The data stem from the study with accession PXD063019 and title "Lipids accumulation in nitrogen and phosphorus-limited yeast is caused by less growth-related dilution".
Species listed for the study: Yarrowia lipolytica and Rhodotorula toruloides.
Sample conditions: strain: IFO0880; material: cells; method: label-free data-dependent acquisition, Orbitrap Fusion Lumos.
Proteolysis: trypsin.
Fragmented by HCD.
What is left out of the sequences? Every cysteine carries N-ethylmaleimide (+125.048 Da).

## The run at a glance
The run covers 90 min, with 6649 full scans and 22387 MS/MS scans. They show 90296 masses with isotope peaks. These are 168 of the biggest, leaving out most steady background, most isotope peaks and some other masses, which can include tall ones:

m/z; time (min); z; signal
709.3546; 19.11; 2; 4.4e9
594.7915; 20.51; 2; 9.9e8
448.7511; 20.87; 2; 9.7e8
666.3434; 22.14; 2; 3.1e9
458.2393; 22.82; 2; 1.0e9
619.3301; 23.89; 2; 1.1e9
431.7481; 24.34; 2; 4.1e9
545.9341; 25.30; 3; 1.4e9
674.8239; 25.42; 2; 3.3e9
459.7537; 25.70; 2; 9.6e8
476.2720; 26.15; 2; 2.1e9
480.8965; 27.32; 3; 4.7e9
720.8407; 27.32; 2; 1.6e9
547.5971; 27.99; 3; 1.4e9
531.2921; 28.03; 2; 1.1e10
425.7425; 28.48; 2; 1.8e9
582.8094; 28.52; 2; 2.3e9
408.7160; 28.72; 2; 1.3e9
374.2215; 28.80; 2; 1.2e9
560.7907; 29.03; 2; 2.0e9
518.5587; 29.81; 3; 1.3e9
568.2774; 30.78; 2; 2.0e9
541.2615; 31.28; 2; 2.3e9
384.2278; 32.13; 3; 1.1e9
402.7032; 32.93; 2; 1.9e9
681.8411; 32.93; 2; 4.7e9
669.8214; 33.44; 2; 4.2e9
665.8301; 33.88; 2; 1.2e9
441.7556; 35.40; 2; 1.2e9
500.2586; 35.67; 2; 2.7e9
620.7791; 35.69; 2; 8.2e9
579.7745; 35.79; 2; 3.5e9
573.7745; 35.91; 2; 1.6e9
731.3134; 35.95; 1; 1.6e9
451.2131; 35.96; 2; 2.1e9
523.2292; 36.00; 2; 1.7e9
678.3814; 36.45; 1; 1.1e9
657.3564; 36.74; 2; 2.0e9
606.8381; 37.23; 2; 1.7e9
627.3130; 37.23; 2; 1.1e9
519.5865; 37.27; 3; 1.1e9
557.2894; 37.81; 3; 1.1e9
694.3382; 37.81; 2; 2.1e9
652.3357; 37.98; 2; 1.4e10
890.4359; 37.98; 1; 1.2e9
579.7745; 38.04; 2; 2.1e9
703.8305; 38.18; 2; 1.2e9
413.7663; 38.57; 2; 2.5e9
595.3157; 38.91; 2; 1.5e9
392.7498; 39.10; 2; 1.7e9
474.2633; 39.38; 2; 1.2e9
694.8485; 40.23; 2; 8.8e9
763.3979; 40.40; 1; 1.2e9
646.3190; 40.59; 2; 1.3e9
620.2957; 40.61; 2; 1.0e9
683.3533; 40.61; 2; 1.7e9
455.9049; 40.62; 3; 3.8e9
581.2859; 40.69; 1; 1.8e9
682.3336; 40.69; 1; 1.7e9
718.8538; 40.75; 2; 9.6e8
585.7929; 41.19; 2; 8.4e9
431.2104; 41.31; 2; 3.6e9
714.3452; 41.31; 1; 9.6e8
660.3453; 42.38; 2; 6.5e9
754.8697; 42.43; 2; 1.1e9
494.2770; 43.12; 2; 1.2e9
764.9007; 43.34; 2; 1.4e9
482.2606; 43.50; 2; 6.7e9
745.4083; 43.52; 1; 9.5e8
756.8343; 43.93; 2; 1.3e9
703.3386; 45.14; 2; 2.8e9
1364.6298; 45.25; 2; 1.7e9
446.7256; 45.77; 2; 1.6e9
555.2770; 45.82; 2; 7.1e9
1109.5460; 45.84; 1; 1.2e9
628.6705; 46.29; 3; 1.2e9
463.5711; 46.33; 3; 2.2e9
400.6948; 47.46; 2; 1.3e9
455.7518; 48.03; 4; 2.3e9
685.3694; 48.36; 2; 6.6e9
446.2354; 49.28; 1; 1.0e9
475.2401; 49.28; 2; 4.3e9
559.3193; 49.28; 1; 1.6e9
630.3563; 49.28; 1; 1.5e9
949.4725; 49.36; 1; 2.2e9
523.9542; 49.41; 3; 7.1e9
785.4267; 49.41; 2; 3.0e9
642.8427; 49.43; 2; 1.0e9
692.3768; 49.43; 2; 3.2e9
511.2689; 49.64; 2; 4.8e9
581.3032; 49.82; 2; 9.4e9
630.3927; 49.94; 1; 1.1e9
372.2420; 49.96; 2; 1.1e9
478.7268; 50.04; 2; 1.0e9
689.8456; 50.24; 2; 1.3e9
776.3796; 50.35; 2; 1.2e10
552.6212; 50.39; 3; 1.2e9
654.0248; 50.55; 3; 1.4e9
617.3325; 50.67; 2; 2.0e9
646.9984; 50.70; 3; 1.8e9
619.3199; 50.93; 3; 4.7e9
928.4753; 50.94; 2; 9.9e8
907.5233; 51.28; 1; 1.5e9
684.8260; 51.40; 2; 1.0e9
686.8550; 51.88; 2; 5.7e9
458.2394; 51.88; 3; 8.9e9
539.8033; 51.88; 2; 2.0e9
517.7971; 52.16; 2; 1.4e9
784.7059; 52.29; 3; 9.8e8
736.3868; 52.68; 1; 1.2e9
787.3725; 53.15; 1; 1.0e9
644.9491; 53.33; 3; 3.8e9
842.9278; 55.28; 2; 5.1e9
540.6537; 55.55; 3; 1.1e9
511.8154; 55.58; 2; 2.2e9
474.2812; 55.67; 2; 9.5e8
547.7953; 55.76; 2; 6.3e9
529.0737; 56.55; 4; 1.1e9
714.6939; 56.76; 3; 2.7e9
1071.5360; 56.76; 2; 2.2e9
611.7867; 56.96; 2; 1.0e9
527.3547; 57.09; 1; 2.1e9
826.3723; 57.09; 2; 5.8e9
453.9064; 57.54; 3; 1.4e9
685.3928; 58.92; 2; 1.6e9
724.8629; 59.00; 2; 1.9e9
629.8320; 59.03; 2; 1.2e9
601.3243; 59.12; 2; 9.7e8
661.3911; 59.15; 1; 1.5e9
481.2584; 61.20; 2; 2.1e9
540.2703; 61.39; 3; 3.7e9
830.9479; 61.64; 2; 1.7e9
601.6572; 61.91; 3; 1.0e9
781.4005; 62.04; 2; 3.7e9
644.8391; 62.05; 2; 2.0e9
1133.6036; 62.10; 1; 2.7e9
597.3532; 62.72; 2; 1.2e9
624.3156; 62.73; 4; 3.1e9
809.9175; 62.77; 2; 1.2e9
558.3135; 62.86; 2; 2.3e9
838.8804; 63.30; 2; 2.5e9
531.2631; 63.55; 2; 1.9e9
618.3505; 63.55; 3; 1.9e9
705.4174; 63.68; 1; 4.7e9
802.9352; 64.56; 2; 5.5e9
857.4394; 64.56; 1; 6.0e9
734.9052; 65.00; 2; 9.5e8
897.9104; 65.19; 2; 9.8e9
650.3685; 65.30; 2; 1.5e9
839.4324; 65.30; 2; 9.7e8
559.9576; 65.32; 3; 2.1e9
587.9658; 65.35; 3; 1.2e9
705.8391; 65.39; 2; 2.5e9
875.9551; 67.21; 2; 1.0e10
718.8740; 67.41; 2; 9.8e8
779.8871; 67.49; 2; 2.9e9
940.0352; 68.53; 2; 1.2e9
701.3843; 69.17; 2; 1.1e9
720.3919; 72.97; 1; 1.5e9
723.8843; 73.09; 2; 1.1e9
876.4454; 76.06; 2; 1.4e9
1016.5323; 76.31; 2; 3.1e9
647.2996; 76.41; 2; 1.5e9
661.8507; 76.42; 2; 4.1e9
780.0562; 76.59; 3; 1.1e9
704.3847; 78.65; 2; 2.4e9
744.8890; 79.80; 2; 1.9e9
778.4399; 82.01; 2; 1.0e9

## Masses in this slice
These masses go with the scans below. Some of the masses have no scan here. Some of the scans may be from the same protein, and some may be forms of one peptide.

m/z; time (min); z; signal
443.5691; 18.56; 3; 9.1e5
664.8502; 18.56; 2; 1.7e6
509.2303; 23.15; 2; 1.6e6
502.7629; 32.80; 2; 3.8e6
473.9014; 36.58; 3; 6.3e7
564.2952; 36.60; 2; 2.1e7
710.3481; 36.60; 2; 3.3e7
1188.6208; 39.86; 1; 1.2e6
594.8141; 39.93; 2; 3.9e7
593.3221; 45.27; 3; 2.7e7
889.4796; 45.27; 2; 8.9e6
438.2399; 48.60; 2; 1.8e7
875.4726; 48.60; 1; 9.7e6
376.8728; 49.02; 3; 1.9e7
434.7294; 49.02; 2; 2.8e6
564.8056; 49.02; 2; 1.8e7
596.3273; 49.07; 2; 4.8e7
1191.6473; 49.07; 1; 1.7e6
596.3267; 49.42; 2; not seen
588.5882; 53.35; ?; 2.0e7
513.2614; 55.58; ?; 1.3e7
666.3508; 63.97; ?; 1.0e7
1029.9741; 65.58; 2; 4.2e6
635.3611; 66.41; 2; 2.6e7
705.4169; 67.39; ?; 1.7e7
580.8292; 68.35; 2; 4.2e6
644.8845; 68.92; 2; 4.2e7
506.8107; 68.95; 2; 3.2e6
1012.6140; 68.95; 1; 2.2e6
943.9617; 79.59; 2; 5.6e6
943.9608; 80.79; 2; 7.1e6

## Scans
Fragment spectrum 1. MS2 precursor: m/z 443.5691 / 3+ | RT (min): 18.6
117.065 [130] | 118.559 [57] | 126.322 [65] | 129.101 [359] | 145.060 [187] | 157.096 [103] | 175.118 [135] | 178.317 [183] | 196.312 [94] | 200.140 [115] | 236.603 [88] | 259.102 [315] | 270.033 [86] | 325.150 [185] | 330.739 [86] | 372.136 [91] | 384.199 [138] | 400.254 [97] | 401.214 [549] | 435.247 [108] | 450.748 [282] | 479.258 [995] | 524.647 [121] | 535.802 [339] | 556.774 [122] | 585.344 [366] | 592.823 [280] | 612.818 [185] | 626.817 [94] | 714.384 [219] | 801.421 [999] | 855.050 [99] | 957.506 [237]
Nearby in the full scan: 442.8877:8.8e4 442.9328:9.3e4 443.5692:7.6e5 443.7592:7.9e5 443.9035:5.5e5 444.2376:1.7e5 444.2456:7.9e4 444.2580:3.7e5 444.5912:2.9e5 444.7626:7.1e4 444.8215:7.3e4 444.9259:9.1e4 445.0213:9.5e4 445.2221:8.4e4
Peaks accounted for: 117.065 = a2, 129.101 = y1-H2O, 145.060 = b2, 157.096 = internal-GV, 259.102 = b3, 401.214 = y7++, 450.748 = y8++, 479.258 = y9++, 535.802 = y10++, 585.344 = y5, 592.823 = y11++, 612.818 = y12-NH3++, 714.384 = y6, 801.421 = y7, 957.506 = y9
Peptide call: SGNLGVSEGRPQK
Conf.: 0.99
From: Nucleoporin nup189 (FGENESH: predicted gene_14.92, A0A0K3CTW7)

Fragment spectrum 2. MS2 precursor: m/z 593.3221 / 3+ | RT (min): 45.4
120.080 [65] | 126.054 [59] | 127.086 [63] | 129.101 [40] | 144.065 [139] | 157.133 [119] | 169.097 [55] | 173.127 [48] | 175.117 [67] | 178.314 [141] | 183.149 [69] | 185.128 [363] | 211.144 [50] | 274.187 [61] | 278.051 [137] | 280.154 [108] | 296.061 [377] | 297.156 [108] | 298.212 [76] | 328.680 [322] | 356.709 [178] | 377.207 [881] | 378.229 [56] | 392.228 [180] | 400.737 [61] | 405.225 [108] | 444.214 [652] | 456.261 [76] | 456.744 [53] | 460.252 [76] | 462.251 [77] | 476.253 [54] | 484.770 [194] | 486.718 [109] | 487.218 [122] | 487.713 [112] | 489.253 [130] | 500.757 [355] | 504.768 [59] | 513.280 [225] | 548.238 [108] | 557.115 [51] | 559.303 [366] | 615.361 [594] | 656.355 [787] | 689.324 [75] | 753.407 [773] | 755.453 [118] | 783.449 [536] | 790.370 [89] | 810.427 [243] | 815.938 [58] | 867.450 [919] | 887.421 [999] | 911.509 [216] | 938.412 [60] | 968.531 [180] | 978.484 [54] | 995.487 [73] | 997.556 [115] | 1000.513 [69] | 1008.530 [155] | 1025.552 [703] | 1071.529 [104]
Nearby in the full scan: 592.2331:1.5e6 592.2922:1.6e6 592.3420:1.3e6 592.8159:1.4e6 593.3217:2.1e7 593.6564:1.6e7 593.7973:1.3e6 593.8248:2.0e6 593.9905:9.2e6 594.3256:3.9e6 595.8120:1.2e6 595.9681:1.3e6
Peaks accounted for: 120.080 = imm F, 169.097 = internal-PA, 175.117 = y1, 183.149 = internal-PL-CO, 211.144 = internal-PL, 274.187 = y2, 280.154 = y5++, 297.156 = internal-PAQ, 328.680 = y6++, 356.709 = b6++, 377.207 = y7++, 392.228 = b7++, 405.225 = b3, 456.261 = b8++, 462.251 = y4, 476.253 = b9-NH3++, 484.770 = b9++, 504.768 = b10-NH3++, 513.280 = b10++, 559.303 = y5, 615.361 = b5, 656.355 = y6, 753.407 = y7, 755.453 = a7, 783.449 = b7, 810.427 = y8, 815.938 = y16++, 867.450 = y9, 911.509 = b8, 968.531 = b9, 978.484 = y10-NH3, 997.556 = a10, 1008.530 = b10-NH3, 1025.552 = b10
Peptide call: FTRPLPAQGGPPPGMVR
Conf.: 0.99
From: Transmembrane adaptor Erv26-domain containing protein (AAT19DRAFT_8511, A0A2T0AHF7)

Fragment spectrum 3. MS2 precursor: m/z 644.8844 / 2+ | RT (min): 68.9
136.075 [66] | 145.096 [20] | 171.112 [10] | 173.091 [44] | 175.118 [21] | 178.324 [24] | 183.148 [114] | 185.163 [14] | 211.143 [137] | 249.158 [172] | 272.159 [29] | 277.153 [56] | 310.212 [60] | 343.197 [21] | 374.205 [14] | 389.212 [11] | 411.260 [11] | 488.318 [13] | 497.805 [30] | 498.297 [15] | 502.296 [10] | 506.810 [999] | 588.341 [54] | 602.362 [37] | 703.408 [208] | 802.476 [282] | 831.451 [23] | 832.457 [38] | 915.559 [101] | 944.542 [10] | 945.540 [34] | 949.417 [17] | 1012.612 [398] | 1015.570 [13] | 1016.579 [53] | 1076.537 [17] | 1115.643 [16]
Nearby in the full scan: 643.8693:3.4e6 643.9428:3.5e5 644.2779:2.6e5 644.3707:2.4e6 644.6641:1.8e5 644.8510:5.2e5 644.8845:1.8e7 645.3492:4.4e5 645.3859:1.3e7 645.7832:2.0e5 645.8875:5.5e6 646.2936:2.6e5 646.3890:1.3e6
Peaks accounted for: 136.075 = imm Y, 175.118 = y1, 183.148 = internal-PL-CO, 211.143 = internal-PL, 249.158 = a2, 277.153 = b2, 310.212 = internal-PLV, 374.205 = b3, 411.260 = internal-PLVT, 488.318 = y4, 497.805 = y9-H2O++, 498.297 = y9-NH3++, 506.810 = y9++, 588.341 = y10++, 602.362 = y5, 703.408 = y6, 802.476 = y7, 915.559 = y8, 1012.612 = y9, 1015.570 = b9
Peptide call: LYPLVTNTLVR
Conf.: 0.99
From: Sec7 guanine nucleotide exchange factor (AAT19DRAFT_10321, A0A2T0A0G0)

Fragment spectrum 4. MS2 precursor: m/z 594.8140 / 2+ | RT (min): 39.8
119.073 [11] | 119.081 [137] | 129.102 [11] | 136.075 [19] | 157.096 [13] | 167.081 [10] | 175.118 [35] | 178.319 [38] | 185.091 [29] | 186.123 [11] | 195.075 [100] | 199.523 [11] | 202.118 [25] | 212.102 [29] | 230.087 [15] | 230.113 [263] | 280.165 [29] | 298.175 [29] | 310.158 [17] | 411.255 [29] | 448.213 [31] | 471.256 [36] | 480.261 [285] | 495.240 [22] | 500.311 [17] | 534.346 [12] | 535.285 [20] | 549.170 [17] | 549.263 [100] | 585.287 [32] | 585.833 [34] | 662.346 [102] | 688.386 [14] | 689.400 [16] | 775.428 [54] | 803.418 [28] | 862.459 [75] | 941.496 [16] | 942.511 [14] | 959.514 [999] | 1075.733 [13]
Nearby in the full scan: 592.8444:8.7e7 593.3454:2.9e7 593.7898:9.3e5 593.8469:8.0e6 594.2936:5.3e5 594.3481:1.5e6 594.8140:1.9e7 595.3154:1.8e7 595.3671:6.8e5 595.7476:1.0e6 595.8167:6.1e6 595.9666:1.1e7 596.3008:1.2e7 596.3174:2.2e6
Peaks accounted for: 157.096 = internal-PS-CO, 167.081 = internal-PS-H2O, 175.118 = y1, 185.091 = internal-PS, 202.118 = a2, 212.102 = b2-H2O, 230.113 = b2, 280.165 = internal-PSL-H2O, 298.175 = internal-PSL, 448.213 = y4, 471.256 = y9-H2O++, 480.261 = y9++, 535.285 = y10-H2O++, 549.263 = y5, 662.346 = y6, 775.428 = y7, 862.459 = y8, 941.496 = y9-H2O, 959.514 = y9
Peptide call: TQPSLLTASDR
Conf.: 0.99
From: Nucleoporin nup189 (FGENESH: predicted gene_14.92, A0A0K3CTW7)

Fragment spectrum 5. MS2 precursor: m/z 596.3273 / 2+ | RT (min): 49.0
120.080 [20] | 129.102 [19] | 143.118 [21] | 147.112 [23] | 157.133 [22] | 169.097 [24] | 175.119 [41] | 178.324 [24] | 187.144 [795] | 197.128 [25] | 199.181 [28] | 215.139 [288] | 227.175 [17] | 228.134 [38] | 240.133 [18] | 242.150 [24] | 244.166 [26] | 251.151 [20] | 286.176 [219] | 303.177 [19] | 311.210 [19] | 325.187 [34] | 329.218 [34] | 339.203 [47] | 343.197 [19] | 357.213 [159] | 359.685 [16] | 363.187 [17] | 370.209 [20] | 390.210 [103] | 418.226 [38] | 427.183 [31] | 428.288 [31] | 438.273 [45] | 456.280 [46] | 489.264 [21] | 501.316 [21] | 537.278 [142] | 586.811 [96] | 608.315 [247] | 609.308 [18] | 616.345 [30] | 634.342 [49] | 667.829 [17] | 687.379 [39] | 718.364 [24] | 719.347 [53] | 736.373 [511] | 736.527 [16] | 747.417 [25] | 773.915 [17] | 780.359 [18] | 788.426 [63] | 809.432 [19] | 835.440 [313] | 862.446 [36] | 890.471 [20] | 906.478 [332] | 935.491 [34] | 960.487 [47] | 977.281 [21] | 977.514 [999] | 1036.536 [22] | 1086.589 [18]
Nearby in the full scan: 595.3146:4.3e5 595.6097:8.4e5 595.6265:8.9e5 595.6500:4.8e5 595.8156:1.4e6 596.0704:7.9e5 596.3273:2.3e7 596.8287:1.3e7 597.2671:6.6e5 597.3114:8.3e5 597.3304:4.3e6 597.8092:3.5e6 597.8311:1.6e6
Peaks accounted for: 120.080 = imm F, 175.119 = y1, 187.144 = a2, 197.128 = b2-H2O, 215.139 = b2, 228.134 = internal-VQ, 242.150 = internal-AAV, 286.176 = b3, 303.177 = y2, 329.218 = a4, 339.203 = b4-H2O, 357.213 = b4, 359.685 = y6-H2O++, 370.209 = internal-AAVQ, 390.210 = y3, 418.226 = y7++, 428.288 = a5, 438.273 = b5-H2O, 456.280 = b5, 489.264 = y9++, 537.278 = y4, 608.315 = y5, 718.364 = y6-H2O, 719.347 = y6-NH3, 736.373 = y6, 835.440 = y7, 906.478 = y8, 960.487 = y9-NH3, 977.514 = y9
Peptide call: TIAAVQAFSQR
Conf.: 0.99
From: Nucleoporin nup189 (FGENESH: predicted gene_14.92, A0A0K3CTW7)

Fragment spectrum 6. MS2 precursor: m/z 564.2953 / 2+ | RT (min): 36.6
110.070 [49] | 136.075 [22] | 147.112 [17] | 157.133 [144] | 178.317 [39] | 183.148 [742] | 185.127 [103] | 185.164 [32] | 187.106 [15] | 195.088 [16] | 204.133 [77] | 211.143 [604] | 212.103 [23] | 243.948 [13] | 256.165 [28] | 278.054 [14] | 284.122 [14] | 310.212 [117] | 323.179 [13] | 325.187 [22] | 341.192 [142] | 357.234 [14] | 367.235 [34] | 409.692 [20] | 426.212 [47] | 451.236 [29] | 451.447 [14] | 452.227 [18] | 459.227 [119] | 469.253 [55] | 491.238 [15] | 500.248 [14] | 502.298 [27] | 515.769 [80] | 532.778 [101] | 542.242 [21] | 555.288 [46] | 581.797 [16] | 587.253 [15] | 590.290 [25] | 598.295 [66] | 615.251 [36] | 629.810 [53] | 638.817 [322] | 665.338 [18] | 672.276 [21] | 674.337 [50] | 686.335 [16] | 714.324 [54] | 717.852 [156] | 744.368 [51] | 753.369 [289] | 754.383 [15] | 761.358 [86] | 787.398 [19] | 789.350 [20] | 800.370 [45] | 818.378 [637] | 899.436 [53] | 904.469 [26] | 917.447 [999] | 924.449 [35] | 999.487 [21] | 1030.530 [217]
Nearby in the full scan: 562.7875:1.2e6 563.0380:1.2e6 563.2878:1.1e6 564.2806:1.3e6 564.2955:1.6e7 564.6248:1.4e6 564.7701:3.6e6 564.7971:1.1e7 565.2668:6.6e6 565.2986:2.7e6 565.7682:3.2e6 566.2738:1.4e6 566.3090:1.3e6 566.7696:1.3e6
Peaks accounted for: 110.070 = imm H, 136.075 = imm Y, 147.112 = y1, 183.148 = a2, 187.106 = y2-NH3, 195.088 = internal-HG, 204.133 = y2, 211.143 = b2, 310.212 = b3, 341.192 = y3, 367.235 = b4, 409.692 = y7++, 452.227 = y4-NH3, 459.227 = y8++, 469.253 = y4, 491.238 = b9++, 515.769 = y9++, 555.288 = prec-H2O++, 598.295 = y5, 761.358 = y6, 787.398 = b7, 800.370 = y7-H2O, 818.378 = y7, 899.436 = y8-H2O, 917.447 = y8, 924.449 = b8, 1030.530 = y9
Peptide call: PLVGYEQHGK
Conf.: 0.99
From: Capsule protein, glycosyltransferase family 69 protein (Rt10032_c02g1112, A0A511KAS6)

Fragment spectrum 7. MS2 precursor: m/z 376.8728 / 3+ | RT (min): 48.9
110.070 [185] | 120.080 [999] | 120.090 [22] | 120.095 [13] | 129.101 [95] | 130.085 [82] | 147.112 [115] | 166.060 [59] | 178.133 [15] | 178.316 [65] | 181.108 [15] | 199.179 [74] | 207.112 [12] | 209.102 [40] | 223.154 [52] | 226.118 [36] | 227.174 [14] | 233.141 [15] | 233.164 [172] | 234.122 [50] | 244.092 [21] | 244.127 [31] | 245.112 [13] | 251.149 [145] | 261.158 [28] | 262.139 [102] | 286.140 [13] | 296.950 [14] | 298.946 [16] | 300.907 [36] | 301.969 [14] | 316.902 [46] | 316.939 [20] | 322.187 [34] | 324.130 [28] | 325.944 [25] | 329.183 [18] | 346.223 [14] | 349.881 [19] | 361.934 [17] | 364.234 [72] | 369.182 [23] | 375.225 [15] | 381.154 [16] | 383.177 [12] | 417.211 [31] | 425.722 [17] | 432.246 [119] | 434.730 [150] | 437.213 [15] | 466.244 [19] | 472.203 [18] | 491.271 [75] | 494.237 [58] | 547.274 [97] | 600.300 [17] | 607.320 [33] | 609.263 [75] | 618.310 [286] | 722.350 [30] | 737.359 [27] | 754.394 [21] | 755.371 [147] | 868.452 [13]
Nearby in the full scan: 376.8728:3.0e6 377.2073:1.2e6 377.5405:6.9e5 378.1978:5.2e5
Peaks accounted for: 110.070 = imm H, 120.080 = imm F, 129.101 = y1-H2O, 130.085 = y1-NH3, 147.112 = y1, 181.108 = internal-HA-CO, 199.179 = internal-LL-CO, 209.102 = internal-HA, 223.154 = internal-LH-CO, 227.174 = internal-LL, 233.164 = a2, 244.092 = internal-ADG, 244.127 = y2-H2O, 245.112 = y2-NH3, 251.149 = internal-LH, 261.158 = b2, 262.139 = y2, 286.140 = internal-DGL, 322.187 = internal-LHA, 324.130 = internal-HAD, 364.234 = internal-LLH, 369.182 = y7-H2O++, 375.225 = y3, 381.154 = internal-HADG, 425.722 = y8-H2O++, 432.246 = y4, 434.730 = y8++, 437.213 = internal-LHAD, 491.271 = y9++, 547.274 = y5, 600.300 = y6-H2O, 618.310 = y6, 737.359 = y7-H2O, 754.394 = b7, 755.371 = y7, 868.452 = y8
Peptide call: FLLHADGLDK
Conf.: 0.99
From: Sec7 guanine nucleotide exchange factor (AAT19DRAFT_10321, A0A2T0A0G0)

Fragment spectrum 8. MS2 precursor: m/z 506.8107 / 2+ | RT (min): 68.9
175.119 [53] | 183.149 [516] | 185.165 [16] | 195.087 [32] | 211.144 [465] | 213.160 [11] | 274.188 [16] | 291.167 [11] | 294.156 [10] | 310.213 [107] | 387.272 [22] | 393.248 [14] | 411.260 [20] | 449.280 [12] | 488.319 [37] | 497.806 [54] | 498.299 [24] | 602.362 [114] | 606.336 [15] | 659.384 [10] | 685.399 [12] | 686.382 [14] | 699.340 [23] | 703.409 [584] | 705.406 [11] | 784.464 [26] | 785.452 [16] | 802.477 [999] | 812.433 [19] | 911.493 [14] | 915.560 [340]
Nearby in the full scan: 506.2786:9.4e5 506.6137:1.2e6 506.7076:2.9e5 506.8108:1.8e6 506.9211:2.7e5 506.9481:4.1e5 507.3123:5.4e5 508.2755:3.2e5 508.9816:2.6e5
Compared with scan 3, this peptide measures about 276.15 Da lighter. Shared peaks include that scan's y1, y4, y5, y6, y7 and y8.
Peaks accounted for: 175.119 = y1, 183.149 = a2, 185.165 = internal-LV-CO, 211.144 = b2, 213.160 = internal-LV, 274.188 = y2, 310.213 = b3, 387.272 = y3, 393.248 = b4-H2O, 411.260 = b4, 449.280 = y8-H2O++, 488.319 = y4, 497.806 = prec-H2O++, 498.299 = prec-NH3++, 602.362 = y5, 685.399 = y6-H2O, 686.382 = y6-NH3, 703.409 = y6, 784.464 = y7-H2O, 785.452 = y7-NH3, 802.477 = y7, 915.560 = y8
Peptide call: PLVTNTLVR
Conf.: 0.99
From: Sec7 guanine nucleotide exchange factor (AAT19DRAFT_10321, A0A2T0A0G0)

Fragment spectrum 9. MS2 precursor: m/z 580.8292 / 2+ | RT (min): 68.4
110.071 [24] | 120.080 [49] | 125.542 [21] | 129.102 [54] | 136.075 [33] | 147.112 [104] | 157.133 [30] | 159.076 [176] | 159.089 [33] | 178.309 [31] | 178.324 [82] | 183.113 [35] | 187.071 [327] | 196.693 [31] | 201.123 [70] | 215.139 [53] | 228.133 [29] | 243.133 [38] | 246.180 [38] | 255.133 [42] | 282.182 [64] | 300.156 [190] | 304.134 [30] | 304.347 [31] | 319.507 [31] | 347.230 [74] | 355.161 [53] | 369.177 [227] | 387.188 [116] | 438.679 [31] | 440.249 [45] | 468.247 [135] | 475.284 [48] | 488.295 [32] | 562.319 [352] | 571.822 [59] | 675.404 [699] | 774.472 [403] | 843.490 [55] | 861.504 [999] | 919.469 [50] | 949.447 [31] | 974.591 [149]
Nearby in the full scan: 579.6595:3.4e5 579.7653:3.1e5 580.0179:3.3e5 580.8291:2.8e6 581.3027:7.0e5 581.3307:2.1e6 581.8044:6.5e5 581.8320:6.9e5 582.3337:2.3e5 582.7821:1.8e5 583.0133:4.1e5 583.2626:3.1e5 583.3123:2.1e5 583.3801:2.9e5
Peaks accounted for: 129.102 = y1-H2O, 147.112 = y1, 159.076 = a2, 183.113 = internal-LS-H2O, 187.071 = b2, 201.123 = internal-LS, 246.180 = y2, 300.156 = b3, 347.230 = y3, 369.177 = b4-H2O, 387.188 = b4, 468.247 = b5-H2O, 475.284 = y4, 562.319 = y5, 571.822 = prec-H2O++, 675.404 = y6, 774.472 = y7, 843.490 = y8-H2O, 861.504 = y8, 974.591 = y9
Peptide call: DALSVLSQTVK
Conf.: 0.99
From: CCT-beta (AAT19DRAFT_8410, A0A2T0AH70)

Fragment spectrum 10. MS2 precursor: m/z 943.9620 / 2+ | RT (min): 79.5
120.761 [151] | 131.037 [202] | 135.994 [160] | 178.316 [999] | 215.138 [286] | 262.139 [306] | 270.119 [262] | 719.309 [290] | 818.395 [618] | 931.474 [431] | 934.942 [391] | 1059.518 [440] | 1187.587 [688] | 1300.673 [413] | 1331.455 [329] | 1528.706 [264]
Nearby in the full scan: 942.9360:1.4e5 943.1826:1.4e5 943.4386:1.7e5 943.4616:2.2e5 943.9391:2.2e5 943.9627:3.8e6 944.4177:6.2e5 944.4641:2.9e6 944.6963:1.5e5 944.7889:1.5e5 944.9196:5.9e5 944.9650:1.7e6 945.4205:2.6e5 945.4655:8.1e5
Peaks accounted for: 262.139 = y2, 719.309 = y6, 818.395 = y7, 931.474 = y8, 934.942 = prec-H2O++, 1059.518 = y9, 1187.587 = y10, 1300.673 = y11, 1528.706 = y12
Peptide call: IGTSCLQQLVEDNVDK
Conf.: 0.98
From: Sec7 guanine nucleotide exchange factor (AAT19DRAFT_10321, A0A2T0A0G0)

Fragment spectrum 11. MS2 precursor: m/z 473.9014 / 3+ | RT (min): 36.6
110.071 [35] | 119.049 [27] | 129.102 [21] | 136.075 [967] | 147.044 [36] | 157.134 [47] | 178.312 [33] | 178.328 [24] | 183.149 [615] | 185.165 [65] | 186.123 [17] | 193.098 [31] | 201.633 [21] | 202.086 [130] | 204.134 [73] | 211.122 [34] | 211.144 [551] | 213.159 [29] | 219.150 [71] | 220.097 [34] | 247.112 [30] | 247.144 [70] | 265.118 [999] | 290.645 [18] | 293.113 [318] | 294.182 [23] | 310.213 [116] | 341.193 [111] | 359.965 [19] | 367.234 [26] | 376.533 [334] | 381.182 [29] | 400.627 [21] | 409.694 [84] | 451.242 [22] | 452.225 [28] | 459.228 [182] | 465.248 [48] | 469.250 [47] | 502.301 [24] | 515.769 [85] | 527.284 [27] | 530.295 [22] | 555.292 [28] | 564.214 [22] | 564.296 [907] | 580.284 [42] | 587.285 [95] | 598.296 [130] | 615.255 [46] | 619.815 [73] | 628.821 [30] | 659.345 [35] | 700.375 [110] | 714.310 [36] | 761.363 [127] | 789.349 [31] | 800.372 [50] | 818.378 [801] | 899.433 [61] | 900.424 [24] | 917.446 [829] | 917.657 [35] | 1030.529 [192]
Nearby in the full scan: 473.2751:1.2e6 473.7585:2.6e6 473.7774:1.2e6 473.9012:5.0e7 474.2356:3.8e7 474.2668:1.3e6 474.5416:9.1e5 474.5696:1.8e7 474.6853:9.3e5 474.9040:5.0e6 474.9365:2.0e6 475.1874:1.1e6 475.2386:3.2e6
Compared with scan 6, this peptide measures about 292.11 Da heavier. The two peak together, so the shorter may have broken off the longer in the ion source. Shared peaks include scan 6's y5, y6, y7, y7++, y8, y8++, y9 and y9++. Moved by the same mass: that scan's b4 to 659.345 (b6 here).
Peaks accounted for: 110.071 = imm H, 129.102 = y1-H2O, 136.075 = imm Y, 183.149 = internal-PL-CO, 185.165 = internal-LV-CO, 186.123 = y2-H2O, 204.134 = y2, 211.144 = internal-PL, 213.159 = internal-LV, 265.118 = a2, 290.645 = y5-H2O++, 293.113 = b2, 310.213 = internal-PLV, 341.193 = y3, 367.234 = internal-PLVG, 376.533 = y10+++, 381.182 = y6++, 409.694 = y7++, 451.242 = y4-H2O, 452.225 = y4-NH3, 459.228 = y8++, 469.250 = y4, 515.769 = y9++, 530.295 = internal-PLVGY, 555.292 = y10-H2O++, 564.296 = y10++, 580.284 = y5-H2O, 598.296 = y5, 619.815 = y11-H2O++, 628.821 = y11++, 659.345 = b6, 761.363 = y6, 800.372 = y7-H2O, 818.378 = y7, 899.433 = y8-H2O, 900.424 = y8-NH3, 917.446 = y8, 1030.529 = y9
Peptide call: YEPLVGYEQHGK
Conf.: 0.99
From: Capsule protein, glycosyltransferase family 69 protein (Rt10032_c02g1112, A0A511KAS6)

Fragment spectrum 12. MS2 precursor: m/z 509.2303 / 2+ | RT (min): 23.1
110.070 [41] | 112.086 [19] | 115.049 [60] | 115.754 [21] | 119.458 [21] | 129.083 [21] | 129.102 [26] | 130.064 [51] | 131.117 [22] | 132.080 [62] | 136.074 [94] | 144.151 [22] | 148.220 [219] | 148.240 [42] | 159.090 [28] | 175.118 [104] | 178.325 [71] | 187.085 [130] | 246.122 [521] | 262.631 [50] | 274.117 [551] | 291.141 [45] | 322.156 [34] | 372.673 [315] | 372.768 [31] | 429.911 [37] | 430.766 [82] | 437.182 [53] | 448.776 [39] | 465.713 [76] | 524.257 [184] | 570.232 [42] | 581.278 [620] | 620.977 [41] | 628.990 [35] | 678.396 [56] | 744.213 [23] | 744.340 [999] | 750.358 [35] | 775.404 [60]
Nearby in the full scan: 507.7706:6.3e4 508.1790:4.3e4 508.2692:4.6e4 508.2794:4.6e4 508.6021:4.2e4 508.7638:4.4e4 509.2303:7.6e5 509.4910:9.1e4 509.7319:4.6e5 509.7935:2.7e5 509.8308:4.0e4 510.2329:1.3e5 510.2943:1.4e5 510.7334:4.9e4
Peaks accounted for: 110.070 = imm H, 112.086 = imm R-NH3, 136.074 = imm Y, 159.090 = imm W, 175.118 = y1, 246.122 = a2, 262.631 = y4++, 274.117 = b2, 291.141 = y5++, 372.673 = y6++, 437.182 = b3, 465.713 = y7++, 524.257 = y4, 581.278 = y5, 744.340 = y6
Peptide call: SWYGPHDR
Conf.: 0.99
From: Capsule protein, glycosyltransferase family 69 protein (Rt10032_c02g1112, A0A511KAS6)

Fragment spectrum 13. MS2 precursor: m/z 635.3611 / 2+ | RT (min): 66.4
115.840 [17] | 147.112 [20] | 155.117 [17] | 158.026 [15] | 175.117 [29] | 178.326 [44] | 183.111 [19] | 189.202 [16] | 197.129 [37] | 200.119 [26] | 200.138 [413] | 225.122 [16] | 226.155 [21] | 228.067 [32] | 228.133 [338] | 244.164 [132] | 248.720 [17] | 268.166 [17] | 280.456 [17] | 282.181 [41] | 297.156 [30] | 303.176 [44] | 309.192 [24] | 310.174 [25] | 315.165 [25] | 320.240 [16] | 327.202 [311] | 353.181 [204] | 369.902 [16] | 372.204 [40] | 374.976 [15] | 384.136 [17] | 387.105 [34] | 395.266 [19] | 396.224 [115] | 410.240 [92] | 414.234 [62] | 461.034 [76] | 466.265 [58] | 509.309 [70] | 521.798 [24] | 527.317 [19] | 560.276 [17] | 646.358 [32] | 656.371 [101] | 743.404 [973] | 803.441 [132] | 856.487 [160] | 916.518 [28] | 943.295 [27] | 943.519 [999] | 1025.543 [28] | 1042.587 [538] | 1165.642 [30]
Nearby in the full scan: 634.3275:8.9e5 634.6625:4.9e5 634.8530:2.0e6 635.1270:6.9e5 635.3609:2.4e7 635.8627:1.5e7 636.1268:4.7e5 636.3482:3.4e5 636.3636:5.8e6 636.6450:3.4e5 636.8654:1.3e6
Peaks accounted for: 175.117 = y1, 200.138 = a2, 228.133 = b2, 303.176 = y2, 309.192 = b3-H2O, 310.174 = b3-NH3, 315.165 = y5-NH3++, 327.202 = b3, 372.204 = y6++, 396.224 = b4-H2O, 414.234 = b4, 509.309 = b5-H2O, 521.798 = y9++, 527.317 = b5, 743.404 = y6, 856.487 = y7, 943.519 = y8, 1042.587 = y9
Peptide call: NLVSLPTIEQR
Conf.: 0.50
Alternatives: NLVSLPTLEQR [0.50]
From: Capsule protein, glycosyltransferase family 69 protein (Rt10032_c02g1112, A0A511KAS6)

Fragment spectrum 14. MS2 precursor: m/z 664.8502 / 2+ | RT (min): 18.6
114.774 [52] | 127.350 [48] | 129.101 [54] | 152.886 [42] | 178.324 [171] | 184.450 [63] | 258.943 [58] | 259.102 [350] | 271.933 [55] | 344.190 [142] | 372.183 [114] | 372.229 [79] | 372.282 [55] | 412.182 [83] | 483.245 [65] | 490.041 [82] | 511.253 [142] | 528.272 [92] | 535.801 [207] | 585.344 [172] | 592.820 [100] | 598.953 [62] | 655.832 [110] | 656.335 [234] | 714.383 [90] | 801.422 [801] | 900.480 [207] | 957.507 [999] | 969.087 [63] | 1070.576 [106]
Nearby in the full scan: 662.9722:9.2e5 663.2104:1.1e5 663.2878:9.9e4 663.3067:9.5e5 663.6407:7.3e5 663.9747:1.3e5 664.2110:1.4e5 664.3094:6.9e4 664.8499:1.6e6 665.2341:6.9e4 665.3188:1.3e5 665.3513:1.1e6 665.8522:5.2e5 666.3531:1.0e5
Same neutral mass as scan 1, in a different charge state and at about the same time. The peaks in common include that scan's b3, y5, y6, y7, y9, y10++ and y11++.
Peaks accounted for: 129.101 = y1-H2O, 259.102 = b3, 344.190 = a4, 372.183 = b4, 372.229 = y3, 412.182 = b5-NH3, 511.253 = b6-NH3, 528.272 = b6, 535.801 = y10++, 585.344 = y5, 592.820 = y11++, 655.832 = prec-H2O++, 656.335 = prec-NH3++, 714.383 = y6, 801.422 = y7, 900.480 = y8, 957.507 = y9, 1070.576 = y10
Peptide call: SGNLGVSEGRPQK
Conf.: 0.99
From: Nucleoporin nup189 (FGENESH: predicted gene_14.92, A0A0K3CTW7)

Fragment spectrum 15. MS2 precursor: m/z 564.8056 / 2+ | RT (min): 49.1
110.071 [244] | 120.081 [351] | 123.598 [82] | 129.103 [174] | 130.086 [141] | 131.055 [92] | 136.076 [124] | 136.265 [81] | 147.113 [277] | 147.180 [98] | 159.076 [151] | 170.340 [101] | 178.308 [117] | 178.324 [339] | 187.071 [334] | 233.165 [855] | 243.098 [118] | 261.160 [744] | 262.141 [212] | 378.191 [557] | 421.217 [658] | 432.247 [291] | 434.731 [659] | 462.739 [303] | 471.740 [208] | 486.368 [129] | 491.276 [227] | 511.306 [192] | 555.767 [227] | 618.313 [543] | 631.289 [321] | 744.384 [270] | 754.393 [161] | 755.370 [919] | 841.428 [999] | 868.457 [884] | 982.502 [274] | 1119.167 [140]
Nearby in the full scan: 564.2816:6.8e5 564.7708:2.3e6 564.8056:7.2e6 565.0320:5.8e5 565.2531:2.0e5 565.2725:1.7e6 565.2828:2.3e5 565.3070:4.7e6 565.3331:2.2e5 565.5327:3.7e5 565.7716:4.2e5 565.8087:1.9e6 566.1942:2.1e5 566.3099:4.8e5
Same neutral mass as scan 7, at another charge and at about the same time. Recurring here: that scan's y1, y2, y4, y6, y7, y8, y8++ and y9++.
Peaks accounted for: 110.071 = imm H, 120.081 = imm F, 129.103 = y1-H2O, 130.086 = y1-NH3, 147.113 = y1, 159.076 = internal-AD-CO, 187.071 = internal-AD, 233.165 = a2, 261.160 = b2, 262.141 = y2, 378.191 = y7++, 432.247 = y4, 434.731 = y8++, 491.276 = y9++, 511.306 = b4, 618.313 = y6, 754.393 = b7, 755.370 = y7, 868.457 = y8, 982.502 = b9
Peptide call: FLLHADGLDK
Conf.: 0.99
From: Sec7 guanine nucleotide exchange factor (AAT19DRAFT_10321, A0A2T0A0G0)

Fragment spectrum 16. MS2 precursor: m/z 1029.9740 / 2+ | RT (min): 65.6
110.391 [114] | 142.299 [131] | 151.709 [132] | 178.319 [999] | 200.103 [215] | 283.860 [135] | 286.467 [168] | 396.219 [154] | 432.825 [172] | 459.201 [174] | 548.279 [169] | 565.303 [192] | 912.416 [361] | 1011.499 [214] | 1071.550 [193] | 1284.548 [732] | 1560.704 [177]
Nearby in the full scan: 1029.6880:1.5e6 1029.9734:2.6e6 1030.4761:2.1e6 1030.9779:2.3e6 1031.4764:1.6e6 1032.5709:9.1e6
Peaks accounted for: 200.103 = b2, 459.201 = y4, 912.416 = y8, 1284.548 = y12, 1560.704 = y14
Peptide call: AQIGEYLGEGEPENIATMH
Conf.: 0.90
From: Sec7 guanine nucleotide exchange factor (AAT19DRAFT_10321, A0A2T0A0G0)

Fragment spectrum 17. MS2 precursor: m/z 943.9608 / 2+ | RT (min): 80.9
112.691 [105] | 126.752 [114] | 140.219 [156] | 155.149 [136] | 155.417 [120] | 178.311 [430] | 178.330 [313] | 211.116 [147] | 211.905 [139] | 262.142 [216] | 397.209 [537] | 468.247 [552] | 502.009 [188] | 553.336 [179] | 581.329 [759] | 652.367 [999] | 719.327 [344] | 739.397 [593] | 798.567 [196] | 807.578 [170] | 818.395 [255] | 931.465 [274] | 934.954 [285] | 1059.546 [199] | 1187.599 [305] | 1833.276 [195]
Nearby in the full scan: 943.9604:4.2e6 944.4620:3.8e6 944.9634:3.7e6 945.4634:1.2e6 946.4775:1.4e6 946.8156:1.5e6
The same precursor as scan 10. Recurring here: scan 10's y2, y7 and y10.
Peaks accounted for: 262.142 = y2, 719.327 = y6, 818.395 = y7, 1059.546 = y9, 1187.599 = y10
Peptide call: IGTSCLQQLVEDNVDK
Conf.: 0.90
From: Sec7 guanine nucleotide exchange factor (AAT19DRAFT_10321, A0A2T0A0G0)

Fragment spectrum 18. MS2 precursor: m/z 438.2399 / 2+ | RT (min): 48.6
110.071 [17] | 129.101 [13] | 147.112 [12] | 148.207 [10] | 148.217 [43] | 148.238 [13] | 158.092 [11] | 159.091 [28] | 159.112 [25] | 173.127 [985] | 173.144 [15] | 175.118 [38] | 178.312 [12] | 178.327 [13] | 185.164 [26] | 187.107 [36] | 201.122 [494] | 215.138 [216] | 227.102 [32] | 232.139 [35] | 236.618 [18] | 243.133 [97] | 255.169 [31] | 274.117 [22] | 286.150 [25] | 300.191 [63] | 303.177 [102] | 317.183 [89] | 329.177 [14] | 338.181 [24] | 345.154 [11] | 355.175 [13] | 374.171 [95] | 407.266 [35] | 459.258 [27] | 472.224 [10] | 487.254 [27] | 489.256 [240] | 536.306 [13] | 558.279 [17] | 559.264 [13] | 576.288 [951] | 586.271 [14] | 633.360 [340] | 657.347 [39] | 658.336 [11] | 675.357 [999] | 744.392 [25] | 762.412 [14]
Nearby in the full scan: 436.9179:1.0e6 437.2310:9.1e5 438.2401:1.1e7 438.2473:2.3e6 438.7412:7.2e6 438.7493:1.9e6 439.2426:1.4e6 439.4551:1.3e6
Peaks accounted for: 158.092 = y1-NH3, 159.091 = imm W, 159.112 = internal-VS-CO, 173.127 = a2, 175.118 = y1, 187.107 = internal-VS, 201.122 = b2, 232.139 = y2, 236.618 = y4-NH3++, 274.117 = internal-SW, 286.150 = y3-NH3, 300.191 = b3, 303.177 = y3, 329.177 = y6-H2O++, 338.181 = y6++, 345.154 = internal-SWA, 472.224 = y4-NH3, 489.256 = y4, 558.279 = y5-H2O, 559.264 = y5-NH3, 576.288 = y5, 657.347 = y6-H2O, 658.336 = y6-NH3, 675.357 = y6
Peptide call: SLVSWAGR
Conf.: 0.99
From: Sec7 guanine nucleotide exchange factor (AAT19DRAFT_10321, A0A2T0A0G0)

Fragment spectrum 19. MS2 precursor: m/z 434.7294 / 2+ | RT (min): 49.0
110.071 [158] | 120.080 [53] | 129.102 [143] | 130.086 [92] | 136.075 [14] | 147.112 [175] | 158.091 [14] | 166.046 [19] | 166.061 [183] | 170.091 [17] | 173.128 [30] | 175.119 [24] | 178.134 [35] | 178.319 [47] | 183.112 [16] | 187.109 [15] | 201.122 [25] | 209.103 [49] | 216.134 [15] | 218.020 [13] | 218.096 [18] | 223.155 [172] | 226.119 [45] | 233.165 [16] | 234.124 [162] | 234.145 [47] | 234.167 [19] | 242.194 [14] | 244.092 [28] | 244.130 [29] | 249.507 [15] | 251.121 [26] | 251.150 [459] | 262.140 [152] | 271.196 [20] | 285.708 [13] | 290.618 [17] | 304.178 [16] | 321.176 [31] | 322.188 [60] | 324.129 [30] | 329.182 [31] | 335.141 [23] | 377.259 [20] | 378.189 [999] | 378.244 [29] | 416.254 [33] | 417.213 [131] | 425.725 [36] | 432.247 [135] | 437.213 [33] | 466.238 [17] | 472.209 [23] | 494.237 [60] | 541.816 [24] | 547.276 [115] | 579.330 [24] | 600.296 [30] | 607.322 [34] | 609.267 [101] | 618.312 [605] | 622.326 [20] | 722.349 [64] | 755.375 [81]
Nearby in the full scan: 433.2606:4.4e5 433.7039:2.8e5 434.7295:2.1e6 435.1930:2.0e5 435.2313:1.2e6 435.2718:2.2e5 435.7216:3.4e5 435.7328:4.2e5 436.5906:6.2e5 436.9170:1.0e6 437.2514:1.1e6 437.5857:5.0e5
Compared with scan 7, the neutral mass is about 260.15 Da lighter. The two peak together, so the shorter may have broken off the longer in the ion source. Shared peaks include scan 7's y1, y2, y4, y5, y6 and y7. Shifted by that mass: scan 7's b7 to 494.237 (b5 here).
Peaks accounted for: 110.071 = imm H, 129.102 = y1-H2O, 130.086 = y1-NH3, 147.112 = y1, 209.103 = internal-HA, 223.155 = a2, 244.092 = internal-ADG, 244.130 = y2-H2O, 251.150 = b2, 262.140 = y2, 304.178 = b3-H2O, 322.188 = b3, 324.129 = internal-HAD, 378.189 = y7++, 425.725 = prec-H2O++, 432.247 = y4, 437.213 = b4, 494.237 = b5, 547.276 = y5, 579.330 = a6, 600.296 = y6-H2O, 607.322 = b6, 618.312 = y6, 722.349 = b7, 755.375 = y7
Peptide call: LHADGLDK
Conf.: 0.99
From: Sec7 guanine nucleotide exchange factor (AAT19DRAFT_10321, A0A2T0A0G0)

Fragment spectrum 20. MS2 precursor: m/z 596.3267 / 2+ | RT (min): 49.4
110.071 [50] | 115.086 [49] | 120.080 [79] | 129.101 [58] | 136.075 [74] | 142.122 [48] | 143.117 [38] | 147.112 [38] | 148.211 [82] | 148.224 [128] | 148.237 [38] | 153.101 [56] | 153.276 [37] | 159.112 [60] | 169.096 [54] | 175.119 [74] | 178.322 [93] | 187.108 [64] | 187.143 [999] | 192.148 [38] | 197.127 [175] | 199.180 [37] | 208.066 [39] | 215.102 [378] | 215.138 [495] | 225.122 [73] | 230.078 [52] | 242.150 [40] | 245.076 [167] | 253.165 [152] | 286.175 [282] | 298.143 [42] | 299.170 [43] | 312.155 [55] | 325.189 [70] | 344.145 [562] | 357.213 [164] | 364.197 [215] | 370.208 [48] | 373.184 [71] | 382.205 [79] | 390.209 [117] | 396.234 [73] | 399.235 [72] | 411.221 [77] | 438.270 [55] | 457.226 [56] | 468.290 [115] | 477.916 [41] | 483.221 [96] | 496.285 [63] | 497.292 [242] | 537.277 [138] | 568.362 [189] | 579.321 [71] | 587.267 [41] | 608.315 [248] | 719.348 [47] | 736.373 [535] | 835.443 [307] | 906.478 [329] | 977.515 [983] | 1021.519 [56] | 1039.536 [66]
Same precursor as scan 5 and at about the same time. Recurring here: that scan's y1, y3, y4, y5, y6, y7, y8 and y9.
Peaks accounted for: 120.080 = imm F, 175.119 = y1, 187.143 = a2, 197.127 = b2-H2O, 215.138 = b2, 242.150 = internal-AAV, 286.175 = b3, 299.170 = internal-AVQ, 357.213 = b4, 370.208 = internal-AAVQ, 373.184 = y3-NH3, 390.209 = y3, 438.270 = b5-H2O, 537.277 = y4, 608.315 = y5, 719.348 = y6-NH3, 736.373 = y6, 835.443 = y7, 906.478 = y8, 977.515 = y9
Peptide call: TIAAVQAFSQR
Conf.: 0.99
From: Nucleoporin nup189 (FGENESH: predicted gene_14.92, A0A0K3CTW7)

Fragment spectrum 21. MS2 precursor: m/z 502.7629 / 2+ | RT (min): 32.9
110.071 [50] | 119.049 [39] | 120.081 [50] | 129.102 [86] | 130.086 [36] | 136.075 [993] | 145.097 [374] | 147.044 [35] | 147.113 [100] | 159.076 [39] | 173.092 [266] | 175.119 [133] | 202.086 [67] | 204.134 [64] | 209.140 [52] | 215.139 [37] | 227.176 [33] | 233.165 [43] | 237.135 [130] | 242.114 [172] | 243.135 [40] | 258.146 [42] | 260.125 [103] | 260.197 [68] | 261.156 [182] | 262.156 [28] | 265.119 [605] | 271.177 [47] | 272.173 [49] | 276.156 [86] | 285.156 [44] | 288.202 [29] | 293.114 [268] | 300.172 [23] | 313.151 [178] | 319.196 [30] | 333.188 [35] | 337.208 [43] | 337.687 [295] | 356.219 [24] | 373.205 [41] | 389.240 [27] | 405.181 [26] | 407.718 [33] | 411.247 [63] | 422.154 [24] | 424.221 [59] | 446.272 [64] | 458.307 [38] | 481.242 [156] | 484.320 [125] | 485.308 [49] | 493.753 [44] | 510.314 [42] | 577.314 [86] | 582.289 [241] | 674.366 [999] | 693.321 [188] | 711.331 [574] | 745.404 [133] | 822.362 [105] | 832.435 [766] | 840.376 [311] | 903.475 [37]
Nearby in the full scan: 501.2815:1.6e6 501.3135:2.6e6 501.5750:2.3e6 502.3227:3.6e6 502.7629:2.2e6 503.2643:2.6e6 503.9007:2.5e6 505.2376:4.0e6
Peaks accounted for: 145.097 = a2, 159.076 = internal-AS, 173.092 = b2, 175.119 = y1, 242.114 = b3-H2O, 260.125 = b3, 313.151 = b4-H2O, 333.188 = y3, 337.687 = y6++, 373.205 = y7++, 407.718 = y8-H2O++, 446.272 = y4, 493.753 = prec-H2O++, 577.314 = y5, 674.366 = y6, 745.404 = y7, 832.435 = y8, 903.475 = y9
Peptide call: TASAPMLASR
Conf.: 0.99
From: BY PROTMAP: gi|647394641|emb|CDR35874.1| RHTO0S01e09142g1_1 [Rhodosporidium toruloides] (FGENESH: predicted gene_2.476, A0A0K3CE41)

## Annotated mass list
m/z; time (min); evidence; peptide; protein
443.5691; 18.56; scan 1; SGNLGVSEGRPQK; Nucleoporin nup189 (A0A0K3CTW7)
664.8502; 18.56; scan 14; SGNLGVSEGRPQK; Nucleoporin nup189 (A0A0K3CTW7)
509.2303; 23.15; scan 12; SWYGPHDR; Capsule protein, glycosyltransferase family 69 protein (A0A511KAS6)
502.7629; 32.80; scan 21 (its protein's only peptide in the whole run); TASAPMLASR; BY PROTMAP: gi|647394641|emb|CDR35874.1| RHTO0S01e09142g1_1 [Rhodosporidium toruloides] (A0A0K3CE41) (rests on one peptide)
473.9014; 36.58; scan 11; YEPLVGYEQHGK; Capsule protein, glycosyltransferase family 69 protein (A0A511KAS6)
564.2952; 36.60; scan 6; PLVGYEQHGK; Capsule protein, glycosyltransferase family 69 protein (A0A511KAS6)
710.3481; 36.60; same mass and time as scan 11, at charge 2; YEPLVGYEQHGK; Capsule protein, glycosyltransferase family 69 protein (A0A511KAS6)
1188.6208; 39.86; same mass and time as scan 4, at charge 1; TQPSLLTASDR; Nucleoporin nup189 (A0A0K3CTW7)
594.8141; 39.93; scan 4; TQPSLLTASDR; Nucleoporin nup189 (A0A0K3CTW7)
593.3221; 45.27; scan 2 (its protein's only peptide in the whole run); FTRPLPAQGGPPPGMVR; Transmembrane adaptor Erv26-domain containing protein (A0A2T0AHF7) (rests on one peptide)
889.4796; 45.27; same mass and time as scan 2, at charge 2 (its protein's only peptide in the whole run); FTRPLPAQGGPPPGMVR; Transmembrane adaptor Erv26-domain containing protein (A0A2T0AHF7) (rests on one peptide)
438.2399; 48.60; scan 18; SLVSWAGR; Sec7 guanine nucleotide exchange factor (A0A2T0A0G0)
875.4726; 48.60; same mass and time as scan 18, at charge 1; SLVSWAGR; Sec7 guanine nucleotide exchange factor (A0A2T0A0G0)
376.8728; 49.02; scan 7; FLLHADGLDK; Sec7 guanine nucleotide exchange factor (A0A2T0A0G0)
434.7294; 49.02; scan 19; LHADGLDK; Sec7 guanine nucleotide exchange factor (A0A2T0A0G0)
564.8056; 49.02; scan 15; FLLHADGLDK; Sec7 guanine nucleotide exchange factor (A0A2T0A0G0)
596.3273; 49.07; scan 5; TIAAVQAFSQR; Nucleoporin nup189 (A0A0K3CTW7)
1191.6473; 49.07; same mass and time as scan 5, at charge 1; TIAAVQAFSQR; Nucleoporin nup189 (A0A0K3CTW7)
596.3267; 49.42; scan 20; TIAAVQAFSQR; Nucleoporin nup189 (A0A0K3CTW7)
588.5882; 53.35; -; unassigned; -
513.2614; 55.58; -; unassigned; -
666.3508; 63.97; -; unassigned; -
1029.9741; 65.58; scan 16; AQIGEYLGEGEPENIATMH; Sec7 guanine nucleotide exchange factor (A0A2T0A0G0)
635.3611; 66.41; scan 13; NLVSLPTIEQR (I or L uncertain); Capsule protein, glycosyltransferase family 69 protein (A0A511KAS6)
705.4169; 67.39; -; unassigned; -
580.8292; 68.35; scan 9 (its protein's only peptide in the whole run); DALSVLSQTVK; CCT-beta (A0A2T0AH70) (rests on one peptide)
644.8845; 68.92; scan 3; LYPLVTNTLVR; Sec7 guanine nucleotide exchange factor (A0A2T0A0G0)
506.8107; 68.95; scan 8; PLVTNTLVR; Sec7 guanine nucleotide exchange factor (A0A2T0A0G0)
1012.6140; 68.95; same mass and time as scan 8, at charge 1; PLVTNTLVR; Sec7 guanine nucleotide exchange factor (A0A2T0A0G0)
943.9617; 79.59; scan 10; IGTSCLQQLVEDNVDK; Sec7 guanine nucleotide exchange factor (A0A2T0A0G0)
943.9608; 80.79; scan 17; IGTSCLQQLVEDNVDK; Sec7 guanine nucleotide exchange factor (A0A2T0A0G0)

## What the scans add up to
- Scans 1, 4, 5, 14 and 20: 3 peptides of Nucleoporin nup189 (FGENESH: predicted gene_14.92, A0A0K3CTW7). These scans cover residues 530-542, 898-908 and 947-957 of its 982 residues.
- Scans 3, 7, 8, 10, 15, 16, 17, 18 and 19: 7 peptides of Sec7 guanine nucleotide exchange factor (AAT19DRAFT_10321, A0A2T0A0G0). These scans cover residues 895-902, 1024-1052, 1799-1814 and 2052-2062 of its 2092 residues.
- Scans 6, 11, 12 and 13: 4 peptides of Capsule protein, glycosyltransferase family 69 protein (Rt10032_c02g1112, A0A511KAS6). These scans cover residues 95-105, 139-150 and 502-509 of its 572 residues.